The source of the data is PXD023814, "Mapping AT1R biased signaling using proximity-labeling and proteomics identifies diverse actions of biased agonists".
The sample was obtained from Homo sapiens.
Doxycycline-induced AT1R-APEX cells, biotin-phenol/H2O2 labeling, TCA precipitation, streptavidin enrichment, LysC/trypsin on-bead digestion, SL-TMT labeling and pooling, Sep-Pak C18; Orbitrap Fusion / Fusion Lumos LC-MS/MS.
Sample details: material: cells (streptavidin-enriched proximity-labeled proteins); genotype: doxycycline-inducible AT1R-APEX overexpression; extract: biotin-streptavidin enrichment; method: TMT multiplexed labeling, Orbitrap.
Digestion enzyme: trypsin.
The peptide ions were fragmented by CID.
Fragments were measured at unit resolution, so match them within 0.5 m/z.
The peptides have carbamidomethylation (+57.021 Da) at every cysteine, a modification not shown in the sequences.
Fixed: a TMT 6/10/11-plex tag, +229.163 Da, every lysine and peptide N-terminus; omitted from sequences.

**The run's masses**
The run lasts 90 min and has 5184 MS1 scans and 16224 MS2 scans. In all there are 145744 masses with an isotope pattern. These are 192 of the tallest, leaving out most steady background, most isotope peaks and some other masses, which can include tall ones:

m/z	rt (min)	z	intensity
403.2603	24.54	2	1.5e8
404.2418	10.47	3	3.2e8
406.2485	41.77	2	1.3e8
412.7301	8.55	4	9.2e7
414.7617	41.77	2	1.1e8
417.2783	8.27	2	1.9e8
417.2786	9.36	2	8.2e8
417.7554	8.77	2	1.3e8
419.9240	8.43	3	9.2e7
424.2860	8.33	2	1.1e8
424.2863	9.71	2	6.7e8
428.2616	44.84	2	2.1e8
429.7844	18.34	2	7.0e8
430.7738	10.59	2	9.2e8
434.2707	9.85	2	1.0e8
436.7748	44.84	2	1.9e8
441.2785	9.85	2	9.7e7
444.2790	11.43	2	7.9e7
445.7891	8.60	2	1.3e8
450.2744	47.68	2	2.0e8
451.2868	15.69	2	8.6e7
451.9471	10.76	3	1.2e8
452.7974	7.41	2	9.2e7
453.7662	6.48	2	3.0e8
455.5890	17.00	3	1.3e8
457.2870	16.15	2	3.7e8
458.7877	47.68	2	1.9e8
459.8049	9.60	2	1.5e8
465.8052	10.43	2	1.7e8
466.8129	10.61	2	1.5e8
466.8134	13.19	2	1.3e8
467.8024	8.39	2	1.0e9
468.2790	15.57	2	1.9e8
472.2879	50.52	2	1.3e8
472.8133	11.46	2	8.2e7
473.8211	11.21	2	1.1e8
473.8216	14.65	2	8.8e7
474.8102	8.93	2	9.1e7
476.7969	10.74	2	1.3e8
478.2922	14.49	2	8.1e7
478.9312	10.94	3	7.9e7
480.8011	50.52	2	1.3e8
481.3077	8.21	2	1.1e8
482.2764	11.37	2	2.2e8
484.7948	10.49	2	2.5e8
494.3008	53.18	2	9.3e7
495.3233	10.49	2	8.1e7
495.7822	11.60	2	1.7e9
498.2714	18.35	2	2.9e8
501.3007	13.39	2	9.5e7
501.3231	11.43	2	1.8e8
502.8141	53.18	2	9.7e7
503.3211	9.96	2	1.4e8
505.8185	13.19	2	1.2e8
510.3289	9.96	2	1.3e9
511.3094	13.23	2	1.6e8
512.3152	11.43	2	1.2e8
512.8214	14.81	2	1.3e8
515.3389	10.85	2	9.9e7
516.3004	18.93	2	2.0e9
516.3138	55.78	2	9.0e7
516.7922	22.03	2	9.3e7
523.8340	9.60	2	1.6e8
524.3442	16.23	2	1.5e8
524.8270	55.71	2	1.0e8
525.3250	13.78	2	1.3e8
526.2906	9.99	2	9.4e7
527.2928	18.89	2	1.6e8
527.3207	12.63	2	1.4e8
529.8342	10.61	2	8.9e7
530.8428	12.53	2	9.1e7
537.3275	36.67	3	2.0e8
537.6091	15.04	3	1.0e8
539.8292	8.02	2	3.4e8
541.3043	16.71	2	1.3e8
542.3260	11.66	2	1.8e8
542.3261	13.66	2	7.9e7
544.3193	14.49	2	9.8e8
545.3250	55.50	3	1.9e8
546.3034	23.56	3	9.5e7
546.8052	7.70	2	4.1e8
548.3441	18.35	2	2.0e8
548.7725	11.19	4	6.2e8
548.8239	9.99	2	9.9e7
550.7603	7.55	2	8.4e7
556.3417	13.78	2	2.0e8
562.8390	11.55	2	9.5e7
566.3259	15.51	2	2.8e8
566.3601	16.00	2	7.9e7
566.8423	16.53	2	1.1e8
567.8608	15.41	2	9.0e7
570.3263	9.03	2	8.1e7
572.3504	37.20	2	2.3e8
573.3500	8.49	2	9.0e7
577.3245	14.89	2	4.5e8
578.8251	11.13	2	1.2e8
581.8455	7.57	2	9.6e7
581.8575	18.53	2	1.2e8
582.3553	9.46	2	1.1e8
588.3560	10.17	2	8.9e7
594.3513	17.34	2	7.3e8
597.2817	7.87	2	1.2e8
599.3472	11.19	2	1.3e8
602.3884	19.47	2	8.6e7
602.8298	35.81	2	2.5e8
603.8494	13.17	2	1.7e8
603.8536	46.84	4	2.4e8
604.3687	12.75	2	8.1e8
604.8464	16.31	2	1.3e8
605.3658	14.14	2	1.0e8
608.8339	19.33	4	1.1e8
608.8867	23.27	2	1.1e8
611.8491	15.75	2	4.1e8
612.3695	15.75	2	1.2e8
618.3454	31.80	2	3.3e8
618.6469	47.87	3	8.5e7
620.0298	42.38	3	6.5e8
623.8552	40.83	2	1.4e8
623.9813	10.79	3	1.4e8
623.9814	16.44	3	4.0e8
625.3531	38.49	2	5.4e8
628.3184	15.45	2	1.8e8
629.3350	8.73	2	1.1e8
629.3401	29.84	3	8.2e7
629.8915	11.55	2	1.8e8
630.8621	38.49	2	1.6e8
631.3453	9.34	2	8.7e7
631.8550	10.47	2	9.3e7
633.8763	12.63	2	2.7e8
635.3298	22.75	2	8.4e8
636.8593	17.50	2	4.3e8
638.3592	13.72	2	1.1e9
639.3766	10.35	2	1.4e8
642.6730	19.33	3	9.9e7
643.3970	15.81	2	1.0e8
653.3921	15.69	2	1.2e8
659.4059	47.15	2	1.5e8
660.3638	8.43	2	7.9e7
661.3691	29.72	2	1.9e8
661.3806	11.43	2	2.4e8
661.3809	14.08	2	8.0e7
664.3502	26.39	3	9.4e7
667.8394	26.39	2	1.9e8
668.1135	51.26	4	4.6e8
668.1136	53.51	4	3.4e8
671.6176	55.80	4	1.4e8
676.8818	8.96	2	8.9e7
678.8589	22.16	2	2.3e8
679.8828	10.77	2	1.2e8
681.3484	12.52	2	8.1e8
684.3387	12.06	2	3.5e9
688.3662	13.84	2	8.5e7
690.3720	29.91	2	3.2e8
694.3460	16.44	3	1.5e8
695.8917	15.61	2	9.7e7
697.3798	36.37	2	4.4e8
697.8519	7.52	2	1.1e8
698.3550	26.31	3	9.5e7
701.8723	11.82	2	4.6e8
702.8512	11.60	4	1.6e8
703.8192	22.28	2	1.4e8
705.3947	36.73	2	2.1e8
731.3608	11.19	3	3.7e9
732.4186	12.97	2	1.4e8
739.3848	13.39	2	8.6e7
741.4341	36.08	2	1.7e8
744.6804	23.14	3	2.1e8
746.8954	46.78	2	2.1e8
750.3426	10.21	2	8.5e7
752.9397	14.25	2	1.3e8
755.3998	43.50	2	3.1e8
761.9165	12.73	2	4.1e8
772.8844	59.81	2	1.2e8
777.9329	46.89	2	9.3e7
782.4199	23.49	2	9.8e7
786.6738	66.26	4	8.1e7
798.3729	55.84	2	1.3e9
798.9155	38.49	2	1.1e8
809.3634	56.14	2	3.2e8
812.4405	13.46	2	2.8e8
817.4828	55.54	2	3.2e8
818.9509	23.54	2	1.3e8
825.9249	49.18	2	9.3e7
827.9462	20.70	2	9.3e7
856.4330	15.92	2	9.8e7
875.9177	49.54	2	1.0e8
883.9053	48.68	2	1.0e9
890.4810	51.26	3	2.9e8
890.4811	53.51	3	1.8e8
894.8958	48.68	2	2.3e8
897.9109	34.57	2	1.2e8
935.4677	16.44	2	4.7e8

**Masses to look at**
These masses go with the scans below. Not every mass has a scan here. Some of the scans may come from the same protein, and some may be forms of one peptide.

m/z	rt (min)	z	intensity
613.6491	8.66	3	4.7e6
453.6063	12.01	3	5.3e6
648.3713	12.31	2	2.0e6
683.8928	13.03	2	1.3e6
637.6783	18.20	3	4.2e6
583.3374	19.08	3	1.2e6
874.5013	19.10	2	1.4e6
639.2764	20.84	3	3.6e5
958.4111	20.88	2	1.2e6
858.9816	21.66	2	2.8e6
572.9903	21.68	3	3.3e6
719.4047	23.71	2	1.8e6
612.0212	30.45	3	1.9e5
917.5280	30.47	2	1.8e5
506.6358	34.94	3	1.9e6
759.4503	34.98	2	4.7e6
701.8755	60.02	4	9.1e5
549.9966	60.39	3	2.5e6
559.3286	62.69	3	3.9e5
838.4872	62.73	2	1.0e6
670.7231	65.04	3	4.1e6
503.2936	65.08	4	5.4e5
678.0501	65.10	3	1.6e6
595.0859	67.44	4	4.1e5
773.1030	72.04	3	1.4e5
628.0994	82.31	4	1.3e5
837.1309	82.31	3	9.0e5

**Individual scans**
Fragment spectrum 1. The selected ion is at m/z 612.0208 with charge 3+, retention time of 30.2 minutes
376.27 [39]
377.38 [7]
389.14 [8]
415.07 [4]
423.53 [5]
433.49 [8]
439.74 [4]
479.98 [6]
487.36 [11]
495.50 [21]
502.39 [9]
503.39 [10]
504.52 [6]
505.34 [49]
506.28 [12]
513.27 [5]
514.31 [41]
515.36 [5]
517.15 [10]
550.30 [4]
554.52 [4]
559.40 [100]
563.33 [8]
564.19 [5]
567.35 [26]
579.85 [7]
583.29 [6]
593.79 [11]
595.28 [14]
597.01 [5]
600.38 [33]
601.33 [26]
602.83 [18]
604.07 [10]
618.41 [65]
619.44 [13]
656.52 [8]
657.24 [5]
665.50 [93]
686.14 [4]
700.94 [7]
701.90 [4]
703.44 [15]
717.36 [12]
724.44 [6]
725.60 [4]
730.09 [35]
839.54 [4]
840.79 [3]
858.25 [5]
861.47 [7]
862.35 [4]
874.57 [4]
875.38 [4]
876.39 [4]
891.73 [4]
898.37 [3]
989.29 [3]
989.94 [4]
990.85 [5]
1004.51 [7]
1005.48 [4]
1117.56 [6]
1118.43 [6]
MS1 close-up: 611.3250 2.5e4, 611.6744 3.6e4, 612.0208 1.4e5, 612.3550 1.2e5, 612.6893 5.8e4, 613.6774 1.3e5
Candidates:
* NAVSPYQQVIEK (confidence 0.99)
Source protein: Eukaryotic translation initiation factor 3 subunit E (EIF3E, P60228)
Assignments:
376.27 [39] y1
377.38 [7] y1 13C
389.14 [8] ?
415.07 [4] ?
423.53 [5] ?
433.49 [8] ?
439.74 [4] ?
479.98 [6] ?
487.36 [11] y6++ or y2-H2O
495.50 [21] b7++
502.39 [9] ?
503.39 [10] ?
504.52 [6] ?
505.34 [49] y2
506.28 [12] y2 13C
513.27 [5] ?
514.31 [41] b3
515.36 [5] b3 13C
517.15 [10] ?
550.30 [4] ?
554.52 [4] ?
559.40 [100] b8++
563.33 [8] ?
564.19 [5] ?
567.35 [26] ?
579.85 [7] ?
583.29 [6] b4-H2O
593.79 [11] ?
595.28 [14] ?
597.01 [5] ?
600.38 [33] ?
601.33 [26] ?
602.83 [18] ?
604.07 [10] ?
618.41 [65] y3
619.44 [13] y3 13C
656.52 [8] b10-H2O++
657.24 [5] ?
665.50 [93] b10++
686.14 [4] ?
700.94 [7] ?
701.90 [4] ?
703.44 [15] ?
717.36 [12] y4
724.44 [6] ?
725.60 [4] ?
730.09 [35] b11++
839.54 [4] ?
840.79 [3] ?
858.25 [5] ?
861.47 [7] b6
862.35 [4] b6 13C
874.57 [4] ?
875.38 [4] ?
876.39 [4] ?
891.73 [4] ?
898.37 [3] ?
989.29 [3] ?
989.94 [4] ?
990.85 [5] ?
1004.51 [7] ?
1005.48 [4] ?
1117.56 [6] b8
1118.43 [6] ?

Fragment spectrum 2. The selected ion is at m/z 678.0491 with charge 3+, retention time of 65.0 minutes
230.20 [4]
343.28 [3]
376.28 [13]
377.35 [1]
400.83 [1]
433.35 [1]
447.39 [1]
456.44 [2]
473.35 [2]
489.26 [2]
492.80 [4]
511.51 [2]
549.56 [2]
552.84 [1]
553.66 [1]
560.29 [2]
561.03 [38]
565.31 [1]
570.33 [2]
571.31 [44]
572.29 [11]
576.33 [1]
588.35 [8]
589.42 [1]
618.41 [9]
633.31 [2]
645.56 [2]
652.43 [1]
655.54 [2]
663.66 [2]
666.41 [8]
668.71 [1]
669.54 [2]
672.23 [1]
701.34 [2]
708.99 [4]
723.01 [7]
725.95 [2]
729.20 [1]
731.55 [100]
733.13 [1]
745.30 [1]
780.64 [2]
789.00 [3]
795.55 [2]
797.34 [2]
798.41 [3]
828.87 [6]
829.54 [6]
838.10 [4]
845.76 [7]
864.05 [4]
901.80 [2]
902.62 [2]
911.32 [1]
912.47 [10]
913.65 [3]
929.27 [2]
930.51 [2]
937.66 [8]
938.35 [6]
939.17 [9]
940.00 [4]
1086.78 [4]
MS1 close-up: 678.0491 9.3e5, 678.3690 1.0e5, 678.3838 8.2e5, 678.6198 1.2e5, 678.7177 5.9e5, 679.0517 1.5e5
Candidates: none found

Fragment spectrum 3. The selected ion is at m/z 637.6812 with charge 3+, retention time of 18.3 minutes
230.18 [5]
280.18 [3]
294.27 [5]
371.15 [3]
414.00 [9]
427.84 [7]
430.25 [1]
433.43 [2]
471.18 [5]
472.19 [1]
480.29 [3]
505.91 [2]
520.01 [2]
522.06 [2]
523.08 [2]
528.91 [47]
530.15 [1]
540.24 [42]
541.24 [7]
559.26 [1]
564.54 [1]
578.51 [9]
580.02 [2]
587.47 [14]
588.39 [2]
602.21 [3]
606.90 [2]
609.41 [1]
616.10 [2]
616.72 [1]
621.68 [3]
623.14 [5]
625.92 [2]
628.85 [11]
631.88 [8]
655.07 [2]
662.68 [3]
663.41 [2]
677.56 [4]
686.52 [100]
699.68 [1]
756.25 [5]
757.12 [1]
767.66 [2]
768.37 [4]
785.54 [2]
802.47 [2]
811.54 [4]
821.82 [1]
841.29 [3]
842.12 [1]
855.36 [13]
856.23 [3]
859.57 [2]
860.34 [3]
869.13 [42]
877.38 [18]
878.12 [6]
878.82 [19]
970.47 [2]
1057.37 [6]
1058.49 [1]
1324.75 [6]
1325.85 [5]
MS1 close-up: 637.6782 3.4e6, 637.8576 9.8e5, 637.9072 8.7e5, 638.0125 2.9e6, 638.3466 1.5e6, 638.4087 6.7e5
Candidates:
* KPGISDVTDYSDR (confidence 0.99)
Source protein: Tyrosine-protein phosphatase non-receptor type 13 (PTPN13, Q12923)
Assignments:
230.18 [5] ?
280.18 [3] ?
294.27 [5] b1++
371.15 [3] b3++
414.00 [9] ?
427.84 [7] b4++
430.25 [1] ?
433.43 [2] ?
471.18 [5] ?
472.19 [1] ?
480.29 [3] ?
505.91 [2] ?
520.01 [2] ?
522.06 [2] ?
523.08 [2] ?
528.91 [47] b6++
530.15 [1] ?
540.24 [42] y4
541.24 [7] y4 13C
559.26 [1] ?
564.54 [1] ?
578.51 [9] b7++
580.02 [2] ?
587.47 [14] b1
588.39 [2] b1 13C
602.21 [3] ?
606.90 [2] ?
609.41 [1] ?
616.10 [2] ?
616.72 [1] ?
621.68 [3] ?
623.14 [5] ?
625.92 [2] ?
628.85 [11] b8++
631.88 [8] p-H2O+++
655.07 [2] ?
662.68 [3] y12++
663.41 [2] ?
677.56 [4] b9-H2O++
686.52 [100] b9++
699.68 [1] ?
756.25 [5] y6
757.12 [1] y6 13C
767.66 [2] ?
768.37 [4] ?
785.54 [2] ?
802.47 [2] ?
811.54 [4] b11++
821.82 [1] ?
841.29 [3] ?
842.12 [1] ?
855.36 [13] y7
856.23 [3] y7 13C
859.57 [2] ?
860.34 [3] ?
869.13 [42] b12++
877.38 [18] ?
878.12 [6] ?
878.82 [19] ?
970.47 [2] y8
1057.37 [6] y9
1058.49 [1] y9 13C
1324.75 [6] y12
1325.85 [5] y12 13C

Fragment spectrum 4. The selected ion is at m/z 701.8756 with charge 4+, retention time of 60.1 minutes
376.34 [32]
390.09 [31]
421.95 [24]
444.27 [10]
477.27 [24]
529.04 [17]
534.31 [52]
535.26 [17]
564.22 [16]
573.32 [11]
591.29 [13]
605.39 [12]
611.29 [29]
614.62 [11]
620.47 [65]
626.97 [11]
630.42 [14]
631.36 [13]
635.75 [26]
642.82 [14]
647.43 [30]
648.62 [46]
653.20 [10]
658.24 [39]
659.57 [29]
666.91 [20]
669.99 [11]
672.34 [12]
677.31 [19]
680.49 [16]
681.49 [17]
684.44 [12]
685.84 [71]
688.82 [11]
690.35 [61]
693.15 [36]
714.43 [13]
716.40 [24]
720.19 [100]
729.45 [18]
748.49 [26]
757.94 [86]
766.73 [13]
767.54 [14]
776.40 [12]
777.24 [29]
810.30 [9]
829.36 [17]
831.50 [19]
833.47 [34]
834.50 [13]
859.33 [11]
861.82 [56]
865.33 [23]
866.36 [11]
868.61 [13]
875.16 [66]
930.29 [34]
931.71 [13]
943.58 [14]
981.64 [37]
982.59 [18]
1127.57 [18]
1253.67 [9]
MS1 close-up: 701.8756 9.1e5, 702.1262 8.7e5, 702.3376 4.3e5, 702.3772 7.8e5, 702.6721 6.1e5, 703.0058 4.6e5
Candidates:
* AQTEGINISEEALNHLGEIGTK + a sodium ion in place of a proton (+21.982 Da) (site open) (confidence 0.90)
Source protein: RuvB-like 1 (RUVBL1, Q9Y265)
Assignments:
376.34 [32] y1
390.09 [31] ?
421.95 [24] ?
444.27 [10] ?
477.27 [24] y2
529.04 [17] ?
534.31 [52] y3
535.26 [17] y3 13C
564.22 [16] ?
573.32 [11] ?
591.29 [13] ?
605.39 [12] ?
611.29 [29] ?
614.62 [11] ?
620.47 [65] ?
626.97 [11] ?
630.42 [14] y4-NH3
631.36 [13] ?
635.75 [26] ?
642.82 [14] ?
647.43 [30] y4
648.62 [46] ?
653.20 [10] ?
658.24 [39] ?
659.57 [29] ?
666.91 [20] ?
669.99 [11] ?
672.34 [12] ?
677.31 [19] ?
680.49 [16] ?
681.49 [17] ?
684.44 [12] ?
685.84 [71] ?
688.82 [11] ?
690.35 [61] ?
693.15 [36] ?
714.43 [13] ?
716.40 [24] b5
720.19 [100] ?
729.45 [18] ?
748.49 [26] ?
757.94 [86] ?
766.73 [13] ?
767.54 [14] ?
776.40 [12] y5
777.24 [29] ?
810.30 [9] ?
829.36 [17] b6
831.50 [19] y13++
833.47 [34] y6
834.50 [13] y6 13C
859.33 [11] ?
861.82 [56] b14++
865.33 [23] ?
866.36 [11] ?
868.61 [13] ?
875.16 [66] y14++
930.29 [34] b15++
931.71 [13] y15++
943.58 [14] b7
981.64 [37] ?
982.59 [18] ?
1127.57 [18] ?
1253.67 [9] ?

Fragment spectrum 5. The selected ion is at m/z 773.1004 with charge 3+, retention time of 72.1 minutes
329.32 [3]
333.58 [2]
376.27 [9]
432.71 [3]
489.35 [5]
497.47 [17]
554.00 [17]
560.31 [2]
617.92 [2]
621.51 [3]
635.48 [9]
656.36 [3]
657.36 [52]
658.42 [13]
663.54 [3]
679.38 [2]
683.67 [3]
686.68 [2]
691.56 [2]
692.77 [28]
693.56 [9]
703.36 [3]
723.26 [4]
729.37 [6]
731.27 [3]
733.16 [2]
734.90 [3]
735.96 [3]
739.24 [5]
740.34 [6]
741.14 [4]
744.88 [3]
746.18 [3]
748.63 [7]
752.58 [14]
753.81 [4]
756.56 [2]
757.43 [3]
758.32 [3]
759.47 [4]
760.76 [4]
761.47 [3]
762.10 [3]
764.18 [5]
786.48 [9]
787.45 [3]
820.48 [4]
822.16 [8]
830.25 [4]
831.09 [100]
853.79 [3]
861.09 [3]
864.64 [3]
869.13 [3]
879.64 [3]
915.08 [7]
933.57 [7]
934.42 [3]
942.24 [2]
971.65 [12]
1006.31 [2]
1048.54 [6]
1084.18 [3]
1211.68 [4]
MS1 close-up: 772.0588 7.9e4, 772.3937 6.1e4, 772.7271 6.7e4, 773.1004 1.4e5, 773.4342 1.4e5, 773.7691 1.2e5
Candidates:
* DLAHVVEIYDFEPALK (confidence 0.99)
Source protein: R3H and coiled-coil domain-containing protein 1 (R3HCC1, Q9Y3T6)
Assignments:
329.32 [3] ?
333.58 [2] ?
376.27 [9] y1
432.71 [3] ?
489.35 [5] y2
497.47 [17] b7++
554.00 [17] b8++
560.31 [2] y3
617.92 [2] ?
621.51 [3] ?
635.48 [9] b9++
656.36 [3] ?
657.36 [52] y4
658.42 [13] y4 13C
663.54 [3] ?
679.38 [2] ?
683.67 [3] ?
686.68 [2] ?
691.56 [2] ?
692.77 [28] b10++
693.56 [9] ?
703.36 [3] ?
723.26 [4] ?
729.37 [6] ?
731.27 [3] ?
733.16 [2] ?
734.90 [3] ?
735.96 [3] ?
739.24 [5] ?
740.34 [6] ?
741.14 [4] ?
744.88 [3] ?
746.18 [3] ?
748.63 [7] ?
752.58 [14] ?
753.81 [4] ?
756.56 [2] ?
757.43 [3] ?
758.32 [3] ?
759.47 [4] ?
760.76 [4] ?
761.47 [3] ?
762.10 [3] ?
764.18 [5] ?
786.48 [9] y5
787.45 [3] y5 13C
820.48 [4] ?
822.16 [8] b12-H2O++
830.25 [4] ?
831.09 [100] b12++
853.79 [3] ?
861.09 [3] ?
864.64 [3] b6
869.13 [3] ?
879.64 [3] b13++
915.08 [7] b14++
933.57 [7] y6
934.42 [3] y6 13C
942.24 [2] ?
971.65 [12] b15++
1006.31 [2] ?
1048.54 [6] y7
1084.18 [3] ?
1211.68 [4] y8

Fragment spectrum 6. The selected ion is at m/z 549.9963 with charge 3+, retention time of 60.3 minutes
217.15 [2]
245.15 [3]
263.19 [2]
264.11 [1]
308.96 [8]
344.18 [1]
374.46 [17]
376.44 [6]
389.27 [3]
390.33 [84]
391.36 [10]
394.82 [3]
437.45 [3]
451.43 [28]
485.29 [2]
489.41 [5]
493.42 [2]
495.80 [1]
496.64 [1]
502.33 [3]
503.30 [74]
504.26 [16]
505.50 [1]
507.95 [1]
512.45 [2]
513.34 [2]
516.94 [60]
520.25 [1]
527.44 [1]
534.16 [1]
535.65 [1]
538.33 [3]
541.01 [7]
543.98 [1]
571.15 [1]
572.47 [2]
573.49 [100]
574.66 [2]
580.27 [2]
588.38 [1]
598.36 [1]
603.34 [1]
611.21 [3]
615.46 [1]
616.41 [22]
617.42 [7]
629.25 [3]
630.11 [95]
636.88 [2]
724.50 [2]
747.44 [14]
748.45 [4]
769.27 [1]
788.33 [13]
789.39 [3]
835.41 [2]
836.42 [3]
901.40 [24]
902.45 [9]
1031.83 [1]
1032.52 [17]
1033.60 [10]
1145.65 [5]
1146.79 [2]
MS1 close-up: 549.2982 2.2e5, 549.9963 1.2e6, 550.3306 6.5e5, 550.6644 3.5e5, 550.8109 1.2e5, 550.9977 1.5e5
Candidates:
* SRCRLEIQK (confidence 0.80)
Source protein: Male-specific lethal 1 homolog (MSL1, Q68DK7), if the peptide is right
Assignments:
217.15 [2] ?
245.15 [3] ?
263.19 [2] ?
264.11 [1] ?
308.96 [8] ?
344.18 [1] ?
374.46 [17] ?
376.44 [6] ?
389.27 [3] ?
390.33 [84] ?
391.36 [10] ?
394.82 [3] ?
437.45 [3] ?
451.43 [28] ?
485.29 [2] ?
489.41 [5] ?
493.42 [2] ?
495.80 [1] ?
496.64 [1] ?
502.33 [3] ?
503.30 [74] ?
504.26 [16] ?
505.50 [1] ?
507.95 [1] ?
512.45 [2] ?
513.34 [2] ?
516.94 [60] ?
520.25 [1] ?
527.44 [1] ?
534.16 [1] ?
535.65 [1] ?
538.33 [3] ?
541.01 [7] ?
543.98 [1] ?
571.15 [1] ?
572.47 [2] ?
573.49 [100] ?
574.66 [2] ?
580.27 [2] ?
588.38 [1] ?
598.36 [1] ?
603.34 [1] ?
611.21 [3] ?
615.46 [1] ?
616.41 [22] b3-NH3
617.42 [7] ?
629.25 [3] ?
630.11 [95] ?
636.88 [2] ?
724.50 [2] ?
747.44 [14] ?
748.45 [4] ?
769.27 [1] ?
788.33 [13] ?
789.39 [3] ?
835.41 [2] ?
836.42 [3] ?
901.40 [24] ?
902.45 [9] ?
1031.83 [1] ?
1032.52 [17] ?
1033.60 [10] ?
1145.65 [5] ?
1146.79 [2] ?

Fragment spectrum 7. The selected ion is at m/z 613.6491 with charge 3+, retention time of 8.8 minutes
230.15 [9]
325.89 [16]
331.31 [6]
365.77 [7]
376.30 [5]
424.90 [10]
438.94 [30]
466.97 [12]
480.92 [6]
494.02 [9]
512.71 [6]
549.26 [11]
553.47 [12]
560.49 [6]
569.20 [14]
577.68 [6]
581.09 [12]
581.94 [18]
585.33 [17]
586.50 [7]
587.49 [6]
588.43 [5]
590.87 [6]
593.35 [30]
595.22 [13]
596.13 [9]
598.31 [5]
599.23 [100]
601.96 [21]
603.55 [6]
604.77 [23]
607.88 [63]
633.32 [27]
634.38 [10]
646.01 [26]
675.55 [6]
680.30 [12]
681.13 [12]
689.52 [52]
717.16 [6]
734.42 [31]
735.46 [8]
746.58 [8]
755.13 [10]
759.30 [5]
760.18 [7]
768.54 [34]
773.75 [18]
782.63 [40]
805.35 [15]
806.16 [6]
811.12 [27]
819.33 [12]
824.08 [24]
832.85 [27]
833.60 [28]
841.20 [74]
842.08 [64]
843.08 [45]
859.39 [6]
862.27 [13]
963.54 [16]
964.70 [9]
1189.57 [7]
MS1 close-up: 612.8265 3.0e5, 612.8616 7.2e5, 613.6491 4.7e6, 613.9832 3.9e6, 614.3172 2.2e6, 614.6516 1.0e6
Candidates:
* TYRPETQGQSWTR (confidence 0.99)
Source protein: USP6 N-terminal-like protein (USP6NL, Q92738)
Assignments:
230.15 [9] ?
325.89 [16] b3++
331.31 [6] b1
365.77 [7] ?
376.30 [5] ?
424.90 [10] ?
438.94 [30] b5++
466.97 [12] ?
480.92 [6] ?
494.02 [9] ?
512.71 [6] ?
549.26 [11] y4
553.47 [12] b7++
560.49 [6] ?
569.20 [14] ?
577.68 [6] ?
581.09 [12] ?
581.94 [18] b8++
585.33 [17] ?
586.50 [7] ?
587.49 [6] ?
588.43 [5] ?
590.87 [6] ?
593.35 [30] ?
595.22 [13] y10++
596.13 [9] ?
598.31 [5] ?
599.23 [100] ?
601.96 [21] ?
603.55 [6] ?
604.77 [23] ?
607.88 [63] p-H2O+++
633.32 [27] b3-NH3
634.38 [10] b3-NH3 13C
646.01 [26] b9++
675.55 [6] ?
680.30 [12] ?
681.13 [12] ?
689.52 [52] b10++
717.16 [6] ?
734.42 [31] y6
735.46 [8] y6 13C
746.58 [8] ?
755.13 [10] y12++
759.30 [5] ?
760.18 [7] ?
768.54 [34] ?
773.75 [18] ?
782.63 [40] b11++
805.35 [15] ?
806.16 [6] ?
811.12 [27] ?
819.33 [12] ?
824.08 [24] b12-H2O++
832.85 [27] b12++
833.60 [28] ?
841.20 [74] ?
842.08 [64] ?
843.08 [45] ?
859.39 [6] b5-NH3
862.27 [13] y7
963.54 [16] y8
964.70 [9] y8 13C
1189.57 [7] y10

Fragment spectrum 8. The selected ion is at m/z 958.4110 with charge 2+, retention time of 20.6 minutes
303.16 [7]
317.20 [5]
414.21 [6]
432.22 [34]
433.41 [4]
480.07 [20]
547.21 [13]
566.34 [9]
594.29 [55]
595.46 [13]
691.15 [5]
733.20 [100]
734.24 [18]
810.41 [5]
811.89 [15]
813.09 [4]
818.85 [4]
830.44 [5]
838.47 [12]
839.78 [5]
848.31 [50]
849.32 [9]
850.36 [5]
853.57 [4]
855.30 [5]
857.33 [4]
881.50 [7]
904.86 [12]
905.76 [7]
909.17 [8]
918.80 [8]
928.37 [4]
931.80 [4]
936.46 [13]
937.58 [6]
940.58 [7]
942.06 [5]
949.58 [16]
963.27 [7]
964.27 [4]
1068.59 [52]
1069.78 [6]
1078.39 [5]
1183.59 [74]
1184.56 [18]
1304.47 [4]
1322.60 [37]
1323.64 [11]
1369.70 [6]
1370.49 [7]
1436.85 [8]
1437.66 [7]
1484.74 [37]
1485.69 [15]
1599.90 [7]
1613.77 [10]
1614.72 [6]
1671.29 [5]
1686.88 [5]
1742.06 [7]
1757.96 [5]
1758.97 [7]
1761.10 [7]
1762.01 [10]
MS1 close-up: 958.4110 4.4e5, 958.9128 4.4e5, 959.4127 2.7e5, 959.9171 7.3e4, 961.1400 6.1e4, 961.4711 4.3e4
Candidates:
* SYNPFDDDGEDEGAR (confidence 0.99)
Source protein: Synaptosomal-associated protein 29 (SNAP29, O95721)
Assignments:
303.16 [7] y3
317.20 [5] b1
414.21 [6] y4-H2O
432.22 [34] y4
433.41 [4] y4 13C
480.07 [20] b2
547.21 [13] y5
566.34 [9] a3
594.29 [55] b3
595.46 [13] b3 13C
691.15 [5] ?
733.20 [100] y7
734.24 [18] y7 13C
810.41 [5] a5
811.89 [15] ?
813.09 [4] ?
818.85 [4] ?
830.44 [5] y8-H2O
838.47 [12] b5
839.78 [5] ?
848.31 [50] y8
849.32 [9] y8 13C
850.36 [5] ?
853.57 [4] ?
855.30 [5] ?
857.33 [4] ?
881.50 [7] ?
904.86 [12] ?
905.76 [7] ?
909.17 [8] ?
918.80 [8] ?
928.37 [4] ?
931.80 [4] ?
936.46 [13] b6-NH3
937.58 [6] b6-NH3 13C
940.58 [7] ?
942.06 [5] ?
949.58 [16] p-H2O++
963.27 [7] y9
964.27 [4] y9 13C
1068.59 [52] b7
1069.78 [6] b7 13C
1078.39 [5] y10
1183.59 [74] b8
1184.56 [18] b8 13C
1304.47 [4] y12-H2O
1322.60 [37] y12
1323.64 [11] y12 13C
1369.70 [6] b10
1370.49 [7] ?
1436.85 [8] ?
1437.66 [7] ?
1484.74 [37] b11
1485.69 [15] b11 13C
1599.90 [7] ?
1613.77 [10] b12
1614.72 [6] b12 13C
1671.29 [5] ?
1686.88 [5] ?
1742.06 [7] ?
1757.96 [5] ?
1758.97 [7] ?
1761.10 [7] ?
1762.01 [10] ?

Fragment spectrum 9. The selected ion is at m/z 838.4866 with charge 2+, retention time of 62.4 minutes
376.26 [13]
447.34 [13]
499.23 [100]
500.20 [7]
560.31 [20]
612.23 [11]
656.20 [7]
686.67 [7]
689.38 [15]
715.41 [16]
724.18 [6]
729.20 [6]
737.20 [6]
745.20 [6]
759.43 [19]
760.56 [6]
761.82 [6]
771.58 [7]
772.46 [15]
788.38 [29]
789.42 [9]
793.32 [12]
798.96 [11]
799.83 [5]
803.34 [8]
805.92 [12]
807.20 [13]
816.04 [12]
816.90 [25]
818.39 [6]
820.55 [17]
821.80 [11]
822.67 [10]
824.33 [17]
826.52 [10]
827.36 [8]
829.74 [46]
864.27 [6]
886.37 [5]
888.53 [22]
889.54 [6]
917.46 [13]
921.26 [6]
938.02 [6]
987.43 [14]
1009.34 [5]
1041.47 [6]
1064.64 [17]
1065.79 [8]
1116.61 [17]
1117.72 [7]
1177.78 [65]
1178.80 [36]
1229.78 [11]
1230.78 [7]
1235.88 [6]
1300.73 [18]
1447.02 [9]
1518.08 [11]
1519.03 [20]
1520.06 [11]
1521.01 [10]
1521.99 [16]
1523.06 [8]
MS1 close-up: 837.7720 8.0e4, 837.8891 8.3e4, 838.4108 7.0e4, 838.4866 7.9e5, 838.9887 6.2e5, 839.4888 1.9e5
Candidates:
* PGDIFEVELAK (confidence 0.99)
Source protein: Tyrosine-protein phosphatase non-receptor type 13 (PTPN13, Q12923)
Assignments:
376.26 [13] y1
447.34 [13] y2
499.23 [100] b3
500.20 [7] b3 13C
560.31 [20] y3
612.23 [11] b4
656.20 [7] ?
686.67 [7] ?
689.38 [15] y4
715.41 [16] ?
724.18 [6] ?
729.20 [6] ?
737.20 [6] ?
745.20 [6] ?
759.43 [19] b5
760.56 [6] b5 13C
761.82 [6] ?
771.58 [7] y5-NH3
772.46 [15] ?
788.38 [29] y5
789.42 [9] y5 13C
793.32 [12] ?
798.96 [11] ?
799.83 [5] ?
803.34 [8] ?
805.92 [12] ?
807.20 [13] ?
816.04 [12] ?
816.90 [25] ?
818.39 [6] ?
820.55 [17] ?
821.80 [11] ?
822.67 [10] ?
824.33 [17] ?
826.52 [10] ?
827.36 [8] ?
829.74 [46] p-H2O++
864.27 [6] ?
886.37 [5] ?
888.53 [22] b6
889.54 [6] b6 13C
917.46 [13] y6
921.26 [6] ?
938.02 [6] ?
987.43 [14] b7
1009.34 [5] ?
1041.47 [6] ?
1064.64 [17] y7
1065.79 [8] y7 13C
1116.61 [17] b8
1117.72 [7] b8 13C
1177.78 [65] y8
1178.80 [36] y8 13C
1229.78 [11] b9
1230.78 [7] b9 13C
1235.88 [6] ?
1300.73 [18] b10
1447.02 [9] ?
1518.08 [11] ?
1519.03 [20] ?
1520.06 [11] ?
1521.01 [10] ?
1521.99 [16] ?
1523.06 [8] ?

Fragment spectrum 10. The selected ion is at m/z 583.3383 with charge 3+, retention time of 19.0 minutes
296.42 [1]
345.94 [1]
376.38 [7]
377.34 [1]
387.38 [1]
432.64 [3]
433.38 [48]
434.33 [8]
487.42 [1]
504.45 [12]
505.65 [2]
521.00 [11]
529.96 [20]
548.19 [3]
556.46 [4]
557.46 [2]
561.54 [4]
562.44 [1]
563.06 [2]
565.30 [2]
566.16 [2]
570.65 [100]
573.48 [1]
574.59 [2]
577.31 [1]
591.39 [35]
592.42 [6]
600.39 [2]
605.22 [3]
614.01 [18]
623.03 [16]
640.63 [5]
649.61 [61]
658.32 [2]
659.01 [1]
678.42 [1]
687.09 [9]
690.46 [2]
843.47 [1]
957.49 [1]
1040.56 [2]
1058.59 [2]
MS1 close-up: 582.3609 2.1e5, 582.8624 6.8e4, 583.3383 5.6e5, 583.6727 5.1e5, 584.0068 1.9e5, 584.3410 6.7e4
Candidates:
* TGVLNENTVSAGK (confidence 0.99)
Source protein: EH domain-binding protein 1 (EHBP1, Q8NDI1)
Assignments:
296.42 [1] ?
345.94 [1] ?
376.38 [7] y1
377.34 [1] y1 13C
387.38 [1] ?
432.64 [3] ?
433.38 [48] y2
434.33 [8] y2 13C
487.42 [1] ?
504.45 [12] y3
505.65 [2] ?
521.00 [11] b8-H2O++
529.96 [20] b8++
548.19 [3] ?
556.46 [4] ?
557.46 [2] ?
561.54 [4] ?
562.44 [1] ?
563.06 [2] ?
565.30 [2] ?
566.16 [2] ?
570.65 [100] b9-H2O++
573.48 [1] ?
574.59 [2] ?
577.31 [1] ?
591.39 [35] y4
592.42 [6] y4 13C
600.39 [2] ?
605.22 [3] ?
614.01 [18] b10-H2O++
623.03 [16] b10++
640.63 [5] ?
649.61 [61] b11-H2O++
658.32 [2] b11++
659.01 [1] ?
678.42 [1] ?
687.09 [9] b12++
690.46 [2] y5
843.47 [1] ?
957.49 [1] ?
1040.56 [2] ?
1058.59 [2] b8

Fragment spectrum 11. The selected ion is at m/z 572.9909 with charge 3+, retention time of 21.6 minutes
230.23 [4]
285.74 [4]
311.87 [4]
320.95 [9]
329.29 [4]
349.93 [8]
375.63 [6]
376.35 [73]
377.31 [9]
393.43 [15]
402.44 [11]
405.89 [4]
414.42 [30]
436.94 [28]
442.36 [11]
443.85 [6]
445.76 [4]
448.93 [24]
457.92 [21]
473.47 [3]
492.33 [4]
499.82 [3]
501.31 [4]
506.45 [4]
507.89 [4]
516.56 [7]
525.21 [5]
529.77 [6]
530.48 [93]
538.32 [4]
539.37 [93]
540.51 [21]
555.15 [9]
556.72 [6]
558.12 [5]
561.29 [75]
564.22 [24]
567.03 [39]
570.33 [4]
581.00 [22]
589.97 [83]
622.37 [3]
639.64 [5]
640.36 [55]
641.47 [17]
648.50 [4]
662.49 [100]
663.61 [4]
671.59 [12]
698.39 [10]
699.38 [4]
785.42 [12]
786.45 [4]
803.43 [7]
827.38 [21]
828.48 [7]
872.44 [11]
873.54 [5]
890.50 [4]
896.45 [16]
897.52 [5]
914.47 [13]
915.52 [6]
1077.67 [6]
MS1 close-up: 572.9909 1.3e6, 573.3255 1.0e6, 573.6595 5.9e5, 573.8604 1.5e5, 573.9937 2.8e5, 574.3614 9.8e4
Candidates:
* VIQQESYTYK (confidence 0.99)
Source protein: Eukaryotic translation initiation factor 3 subunit E (EIF3E, P60228)
Assignments:
230.23 [4] ?
285.74 [4] ?
311.87 [4] ?
320.95 [9] y3++
329.29 [4] b1
349.93 [8] b4++
375.63 [6] ?
376.35 [73] y1
377.31 [9] y1 13C
393.43 [15] ?
402.44 [11] y4++
405.89 [4] ?
414.42 [30] b5++ or a2
436.94 [28] y5-H2O++
442.36 [11] b2
443.85 [6] ?
445.76 [4] y5++
448.93 [24] b6-H2O++
457.92 [21] b6++
473.47 [3] ?
492.33 [4] ?
499.82 [3] ?
501.31 [4] ?
506.45 [4] ?
507.89 [4] ?
516.56 [7] ?
525.21 [5] ?
529.77 [6] ?
530.48 [93] b7-H2O++
538.32 [4] ?
539.37 [93] y2
540.51 [21] y2 13C
555.15 [9] ?
556.72 [6] ?
558.12 [5] ?
561.29 [75] ?
564.22 [24] ?
567.03 [39] p-H2O+++
570.33 [4] b3
581.00 [22] b8-H2O++
589.97 [83] b8++
622.37 [3] y3-H2O
639.64 [5] ?
640.36 [55] y3
641.47 [17] y3 13C
648.50 [4] ?
662.49 [100] b9-H2O++
663.61 [4] ?
671.59 [12] b9++
698.39 [10] b4
699.38 [4] b4 13C
785.42 [12] y4-H2O
786.45 [4] ?
803.43 [7] y4
827.38 [21] b5
828.48 [7] b5 13C
872.44 [11] y5-H2O
873.54 [5] y5-H2O 13C
890.50 [4] y5
896.45 [16] b6-H2O
897.52 [5] ?
914.47 [13] b6
915.52 [6] b6 13C
1077.67 [6] b7

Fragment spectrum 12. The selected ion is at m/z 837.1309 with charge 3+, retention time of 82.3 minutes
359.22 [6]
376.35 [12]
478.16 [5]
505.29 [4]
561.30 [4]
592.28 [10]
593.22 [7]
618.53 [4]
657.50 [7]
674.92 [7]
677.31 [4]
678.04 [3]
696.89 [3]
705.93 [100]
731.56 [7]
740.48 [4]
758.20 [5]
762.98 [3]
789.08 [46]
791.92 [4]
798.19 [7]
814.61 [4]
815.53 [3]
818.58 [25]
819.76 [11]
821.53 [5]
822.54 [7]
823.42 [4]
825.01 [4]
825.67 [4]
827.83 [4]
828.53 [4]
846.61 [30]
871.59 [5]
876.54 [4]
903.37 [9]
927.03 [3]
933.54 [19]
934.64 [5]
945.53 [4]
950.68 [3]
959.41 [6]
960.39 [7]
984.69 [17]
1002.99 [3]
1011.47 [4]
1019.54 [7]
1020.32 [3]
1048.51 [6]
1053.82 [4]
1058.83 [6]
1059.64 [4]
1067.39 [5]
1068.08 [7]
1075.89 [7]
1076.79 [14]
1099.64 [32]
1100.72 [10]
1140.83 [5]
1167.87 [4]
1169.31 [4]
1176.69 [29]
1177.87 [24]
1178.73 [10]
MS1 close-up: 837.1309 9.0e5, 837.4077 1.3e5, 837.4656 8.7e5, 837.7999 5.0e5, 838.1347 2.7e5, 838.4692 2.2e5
Candidates:
* ELGQTLIDGGILDDIISEK + a sodium ion in place of a proton (+21.982 Da) (site open) (confidence 0.90)
Source protein: Utrophin (UTRN, P46939)
Assignments:
359.22 [6] ?
376.35 [12] y1
478.16 [5] ?
505.29 [4] y2
561.30 [4] ?
592.28 [10] y3
593.22 [7] ?
618.53 [4] ?
657.50 [7] b4
674.92 [7] ?
677.31 [4] ?
678.04 [3] ?
696.89 [3] ?
705.93 [100] y11++
731.56 [7] ?
740.48 [4] b5-H2O
758.20 [5] ?
762.98 [3] ?
789.08 [46] b13++
791.92 [4] ?
798.19 [7] ?
814.61 [4] ?
815.53 [3] ?
818.58 [25] y5
819.76 [11] y5 13C
821.53 [5] ?
822.54 [7] ?
823.42 [4] ?
825.01 [4] ?
825.67 [4] ?
827.83 [4] ?
828.53 [4] ?
846.61 [30] b14++
871.59 [5] b6
876.54 [4] y14++
903.37 [9] b15++
927.03 [3] y15++
933.54 [19] y6
934.64 [5] y6 13C
945.53 [4] ?
950.68 [3] ?
959.41 [6] ?
960.39 [7] ?
984.69 [17] b7
1002.99 [3] ?
1011.47 [4] ?
1019.54 [7] ?
1020.32 [3] ?
1048.51 [6] ?
1053.82 [4] ?
1058.83 [6] ?
1059.64 [4] ?
1067.39 [5] ?
1068.08 [7] ?
1075.89 [7] ?
1076.79 [14] ?
1099.64 [32] b8
1100.72 [10] b8 13C
1140.83 [5] ?
1167.87 [4] ?
1169.31 [4] ?
1176.69 [29] ?
1177.87 [24] ?
1178.73 [10] ?

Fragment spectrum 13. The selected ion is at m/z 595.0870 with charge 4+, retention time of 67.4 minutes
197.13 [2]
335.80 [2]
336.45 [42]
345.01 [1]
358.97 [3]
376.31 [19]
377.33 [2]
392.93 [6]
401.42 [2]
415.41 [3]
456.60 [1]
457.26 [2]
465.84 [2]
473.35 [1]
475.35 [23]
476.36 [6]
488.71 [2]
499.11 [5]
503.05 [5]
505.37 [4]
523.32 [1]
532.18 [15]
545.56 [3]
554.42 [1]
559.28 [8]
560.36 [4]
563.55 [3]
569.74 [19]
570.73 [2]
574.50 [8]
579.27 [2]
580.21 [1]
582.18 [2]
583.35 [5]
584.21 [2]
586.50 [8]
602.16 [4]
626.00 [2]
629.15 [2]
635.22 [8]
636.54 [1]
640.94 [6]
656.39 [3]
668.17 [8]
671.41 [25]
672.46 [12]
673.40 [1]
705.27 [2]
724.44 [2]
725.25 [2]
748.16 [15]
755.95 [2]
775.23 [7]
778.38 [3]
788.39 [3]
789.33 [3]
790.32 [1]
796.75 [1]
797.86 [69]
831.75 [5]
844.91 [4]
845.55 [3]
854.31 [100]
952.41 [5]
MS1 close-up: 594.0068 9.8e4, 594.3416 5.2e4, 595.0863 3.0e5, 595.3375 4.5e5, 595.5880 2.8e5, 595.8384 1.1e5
Candidates: not identified

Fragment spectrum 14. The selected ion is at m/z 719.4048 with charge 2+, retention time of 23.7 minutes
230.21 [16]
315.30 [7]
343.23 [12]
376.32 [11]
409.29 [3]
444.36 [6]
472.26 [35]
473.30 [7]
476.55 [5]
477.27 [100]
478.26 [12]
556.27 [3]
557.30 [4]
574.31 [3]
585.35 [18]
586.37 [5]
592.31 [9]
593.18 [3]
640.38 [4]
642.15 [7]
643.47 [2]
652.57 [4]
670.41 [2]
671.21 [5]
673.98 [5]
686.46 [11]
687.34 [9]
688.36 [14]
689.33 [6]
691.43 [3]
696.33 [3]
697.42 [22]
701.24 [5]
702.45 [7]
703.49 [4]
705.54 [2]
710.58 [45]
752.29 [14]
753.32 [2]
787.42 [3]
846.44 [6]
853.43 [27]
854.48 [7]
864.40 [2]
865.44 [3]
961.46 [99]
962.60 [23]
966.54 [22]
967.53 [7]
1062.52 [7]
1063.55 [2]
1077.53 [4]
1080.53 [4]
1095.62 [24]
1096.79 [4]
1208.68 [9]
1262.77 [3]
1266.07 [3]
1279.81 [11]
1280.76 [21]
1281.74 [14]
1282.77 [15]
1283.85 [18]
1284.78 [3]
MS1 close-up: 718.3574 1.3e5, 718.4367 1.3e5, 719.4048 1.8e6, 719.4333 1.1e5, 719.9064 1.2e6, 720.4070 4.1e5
Candidates:
* LELTCDTK (confidence 0.99)
Source protein: Tyrosine-protein phosphatase non-receptor type 13 (PTPN13, Q12923)
Assignments:
230.21 [16] ?
315.30 [7] a1
343.23 [12] b1
376.32 [11] y1
409.29 [3] ?
444.36 [6] a2
472.26 [35] b2
473.30 [7] b2 13C
476.55 [5] ?
477.27 [100] y2
478.26 [12] y2 13C
556.27 [3] ?
557.30 [4] a3
574.31 [3] y3-H2O
585.35 [18] b3
586.37 [5] b3 13C
592.31 [9] y3
593.18 [3] y3 13C
640.38 [4] ?
642.15 [7] ?
643.47 [2] ?
652.57 [4] ?
670.41 [2] ?
671.21 [5] ?
673.98 [5] ?
686.46 [11] b4
687.34 [9] ?
688.36 [14] ?
689.33 [6] ?
691.43 [3] ?
696.33 [3] ?
697.42 [22] ?
701.24 [5] ?
702.45 [7] ?
703.49 [4] ?
705.54 [2] ?
710.58 [45] p-H2O++
752.29 [14] y4
753.32 [2] y4 13C
787.42 [3] ?
846.44 [6] b5
853.43 [27] y5
854.48 [7] y5 13C
864.40 [2] ?
865.44 [3] ?
961.46 [99] b6
962.60 [23] b6 13C
966.54 [22] y6
967.53 [7] y6 13C
1062.52 [7] b7
1063.55 [2] b7 13C
1077.53 [4] y7-H2O
1080.53 [4] ?
1095.62 [24] y7
1096.79 [4] y7 13C
1208.68 [9] ?
1262.77 [3] ?
1266.07 [3] ?
1279.81 [11] ?
1280.76 [21] ?
1281.74 [14] ?
1282.77 [15] ?
1283.85 [18] ?
1284.78 [3] ?

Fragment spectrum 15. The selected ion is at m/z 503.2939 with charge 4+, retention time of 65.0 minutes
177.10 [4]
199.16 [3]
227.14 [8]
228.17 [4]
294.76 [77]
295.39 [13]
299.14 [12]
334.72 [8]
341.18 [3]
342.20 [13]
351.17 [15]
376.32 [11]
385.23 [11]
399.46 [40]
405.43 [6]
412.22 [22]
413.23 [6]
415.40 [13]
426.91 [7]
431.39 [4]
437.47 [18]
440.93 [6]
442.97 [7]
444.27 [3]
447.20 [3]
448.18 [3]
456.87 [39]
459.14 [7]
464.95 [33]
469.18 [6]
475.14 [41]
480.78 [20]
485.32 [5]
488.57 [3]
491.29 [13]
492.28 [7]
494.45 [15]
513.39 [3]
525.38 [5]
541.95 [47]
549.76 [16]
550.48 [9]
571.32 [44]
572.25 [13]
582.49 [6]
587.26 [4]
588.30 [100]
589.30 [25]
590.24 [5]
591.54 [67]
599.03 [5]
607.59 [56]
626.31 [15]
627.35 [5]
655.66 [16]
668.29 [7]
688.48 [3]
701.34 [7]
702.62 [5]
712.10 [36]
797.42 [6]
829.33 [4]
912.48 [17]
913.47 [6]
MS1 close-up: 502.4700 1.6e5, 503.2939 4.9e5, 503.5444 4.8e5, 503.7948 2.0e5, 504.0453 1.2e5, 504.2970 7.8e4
Candidates:
* LLDPEDVAVQLPDK (confidence 0.99)
Source protein: Utrophin (UTRN, P46939)
Assignments:
177.10 [4] ?
199.16 [3] ?
227.14 [8] ?
228.17 [4] ?
294.76 [77] y3++
295.39 [13] ?
299.14 [12] ?
334.72 [8] b4++
341.18 [3] ?
342.20 [13] ?
351.17 [15] y4++
376.32 [11] y1
385.23 [11] ?
399.46 [40] ?
405.43 [6] ?
412.22 [22] ?
413.23 [6] ?
415.40 [13] y5++
426.91 [7] ?
431.39 [4] ?
437.47 [18] ?
440.93 [6] ?
442.97 [7] ?
444.27 [3] ?
447.20 [3] ?
448.18 [3] ?
456.87 [39] b6++
459.14 [7] ?
464.95 [33] y6++
469.18 [6] ?
475.14 [41] ?
480.78 [20] ?
485.32 [5] ?
488.57 [3] ?
491.29 [13] y2
492.28 [7] ?
494.45 [15] ?
513.39 [3] ?
525.38 [5] ?
541.95 [47] b8++
549.76 [16] y8++
550.48 [9] ?
571.32 [44] b3
572.25 [13] b3 13C
582.49 [6] ?
587.26 [4] ?
588.30 [100] y3
589.30 [25] y3 13C
590.24 [5] ?
591.54 [67] b9++
599.03 [5] ?
607.59 [56] y9++
626.31 [15] ?
627.35 [5] ?
655.66 [16] b10++
668.29 [7] b4
688.48 [3] ?
701.34 [7] y4
702.62 [5] ?
712.10 [36] b11++
797.42 [6] b5
829.33 [4] y5
912.48 [17] b6
913.47 [6] b6 13C

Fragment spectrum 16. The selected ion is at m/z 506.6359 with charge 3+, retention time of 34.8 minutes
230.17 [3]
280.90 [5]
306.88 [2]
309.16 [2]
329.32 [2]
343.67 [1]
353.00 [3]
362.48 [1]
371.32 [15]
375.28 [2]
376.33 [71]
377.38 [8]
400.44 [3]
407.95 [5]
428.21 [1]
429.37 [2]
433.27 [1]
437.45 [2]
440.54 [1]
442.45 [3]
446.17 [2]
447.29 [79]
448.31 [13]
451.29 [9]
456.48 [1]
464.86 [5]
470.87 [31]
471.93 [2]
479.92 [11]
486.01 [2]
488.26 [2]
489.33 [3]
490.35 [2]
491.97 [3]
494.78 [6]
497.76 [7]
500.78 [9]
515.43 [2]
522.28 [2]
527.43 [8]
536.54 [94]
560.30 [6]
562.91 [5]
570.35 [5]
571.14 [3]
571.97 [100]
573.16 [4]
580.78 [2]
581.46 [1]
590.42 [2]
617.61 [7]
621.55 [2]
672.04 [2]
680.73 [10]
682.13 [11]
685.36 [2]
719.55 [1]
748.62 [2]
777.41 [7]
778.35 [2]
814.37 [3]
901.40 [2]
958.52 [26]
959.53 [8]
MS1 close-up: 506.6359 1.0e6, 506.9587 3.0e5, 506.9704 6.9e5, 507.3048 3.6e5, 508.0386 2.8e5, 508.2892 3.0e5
Candidates:
* GLGLDESGLAK (confidence 0.99)
Source protein: RuvB-like 1 (RUVBL1, Q9Y265)
Assignments:
230.17 [3] ?
280.90 [5] ?
306.88 [2] ?
309.16 [2] ?
329.32 [2] ?
343.67 [1] ?
353.00 [3] ?
362.48 [1] ?
371.32 [15] ?
375.28 [2] ?
376.33 [71] y1
377.38 [8] y1 13C
400.44 [3] ?
407.95 [5] ?
428.21 [1] ?
429.37 [2] ?
433.27 [1] ?
437.45 [2] ?
440.54 [1] ?
442.45 [3] ?
446.17 [2] ?
447.29 [79] y2
448.31 [13] y2 13C
451.29 [9] b7++
456.48 [1] ?
464.86 [5] ?
470.87 [31] b8-H2O++
471.93 [2] ?
479.92 [11] b8++
486.01 [2] ?
488.26 [2] ?
489.33 [3] ?
490.35 [2] ?
491.97 [3] ?
494.78 [6] ?
497.76 [7] ?
500.78 [9] p-H2O+++
515.43 [2] ?
522.28 [2] ?
527.43 [8] b9-H2O++
536.54 [94] b9++
560.30 [6] ?
562.91 [5] b10-H2O++
570.35 [5] b4
571.14 [3] ?
571.97 [100] b10++
573.16 [4] ?
580.78 [2] ?
581.46 [1] ?
590.42 [2] ?
617.61 [7] ?
621.55 [2] ?
672.04 [2] ?
680.73 [10] ?
682.13 [11] ?
685.36 [2] b5
719.55 [1] ?
748.62 [2] ?
777.41 [7] ?
778.35 [2] ?
814.37 [3] b6
901.40 [2] b7
958.52 [26] b8
959.53 [8] b8 13C

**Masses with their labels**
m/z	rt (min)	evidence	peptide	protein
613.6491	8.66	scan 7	TYRPETQGQSWTR	USP6NL
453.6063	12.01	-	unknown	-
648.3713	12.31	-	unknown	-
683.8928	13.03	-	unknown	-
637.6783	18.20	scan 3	KPGISDVTDYSDR	PTPN13
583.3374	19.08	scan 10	TGVLNENTVSAGK	EHBP1
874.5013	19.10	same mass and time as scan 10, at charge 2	TGVLNENTVSAGK	EHBP1
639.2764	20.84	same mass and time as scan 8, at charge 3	SYNPFDDDGEDEGAR	SNAP29
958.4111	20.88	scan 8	SYNPFDDDGEDEGAR	SNAP29
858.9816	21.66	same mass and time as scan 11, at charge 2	VIQQESYTYK	EIF3E
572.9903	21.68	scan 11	VIQQESYTYK	EIF3E
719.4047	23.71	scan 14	LELTCDTK	PTPN13
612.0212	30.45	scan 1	NAVSPYQQVIEK	EIF3E
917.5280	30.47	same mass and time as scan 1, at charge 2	NAVSPYQQVIEK	EIF3E
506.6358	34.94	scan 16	GLGLDESGLAK	RUVBL1
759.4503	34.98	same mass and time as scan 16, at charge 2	GLGLDESGLAK	RUVBL1
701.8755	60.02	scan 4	AQTEGINISEEALNHLGEIGTK with a sodium ion in place of a proton (+21.982 Da) (unlocalised)	RUVBL1
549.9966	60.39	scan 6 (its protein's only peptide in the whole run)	SRCRLEIQK (uncertain)	MSL1, if the peptide is right (rests on one peptide)
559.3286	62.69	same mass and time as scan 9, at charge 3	PGDIFEVELAK	PTPN13
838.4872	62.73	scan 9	PGDIFEVELAK	PTPN13
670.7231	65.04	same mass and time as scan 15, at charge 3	LLDPEDVAVQLPDK	UTRN
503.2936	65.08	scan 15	LLDPEDVAVQLPDK	UTRN
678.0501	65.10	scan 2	unknown	-
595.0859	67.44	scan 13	unknown	-
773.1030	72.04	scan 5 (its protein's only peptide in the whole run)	DLAHVVEIYDFEPALK	R3HCC1 (rests on one peptide)
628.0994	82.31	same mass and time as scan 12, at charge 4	ELGQTLIDGGILDDIISEK, carrying a sodium ion in place of a proton (+21.982 Da) at an undetermined site	UTRN
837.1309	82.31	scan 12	ELGQTLIDGGILDDIISEK and a sodium ion in place of a proton (+21.982 Da), position not fixed by the fragments	UTRN

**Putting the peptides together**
- Scans 1 and 11: 2 peptides of Eukaryotic translation initiation factor 3 subunit E (EIF3E, P60228). These scans cover residues 280-289 and 396-407 of its 445 residues.
- Scans 3, 9 and 14: 3 peptides of Tyrosine-protein phosphatase non-receptor type 13 (PTPN13, Q12923). These scans cover residues 584-591, 1306-1318 and 1363-1373 of its 2485 residues.
- Scans 4 and 16: 2 peptides of RuvB-like 1 (RUVBL1, Q9Y265). These scans cover residues 23-33 and 379-400 of its 456 residues.
- Scans 12 and 15: 2 peptides of Utrophin (UTRN, P46939). These scans cover residues 227-240 and 1292-1310 of its 3433 residues.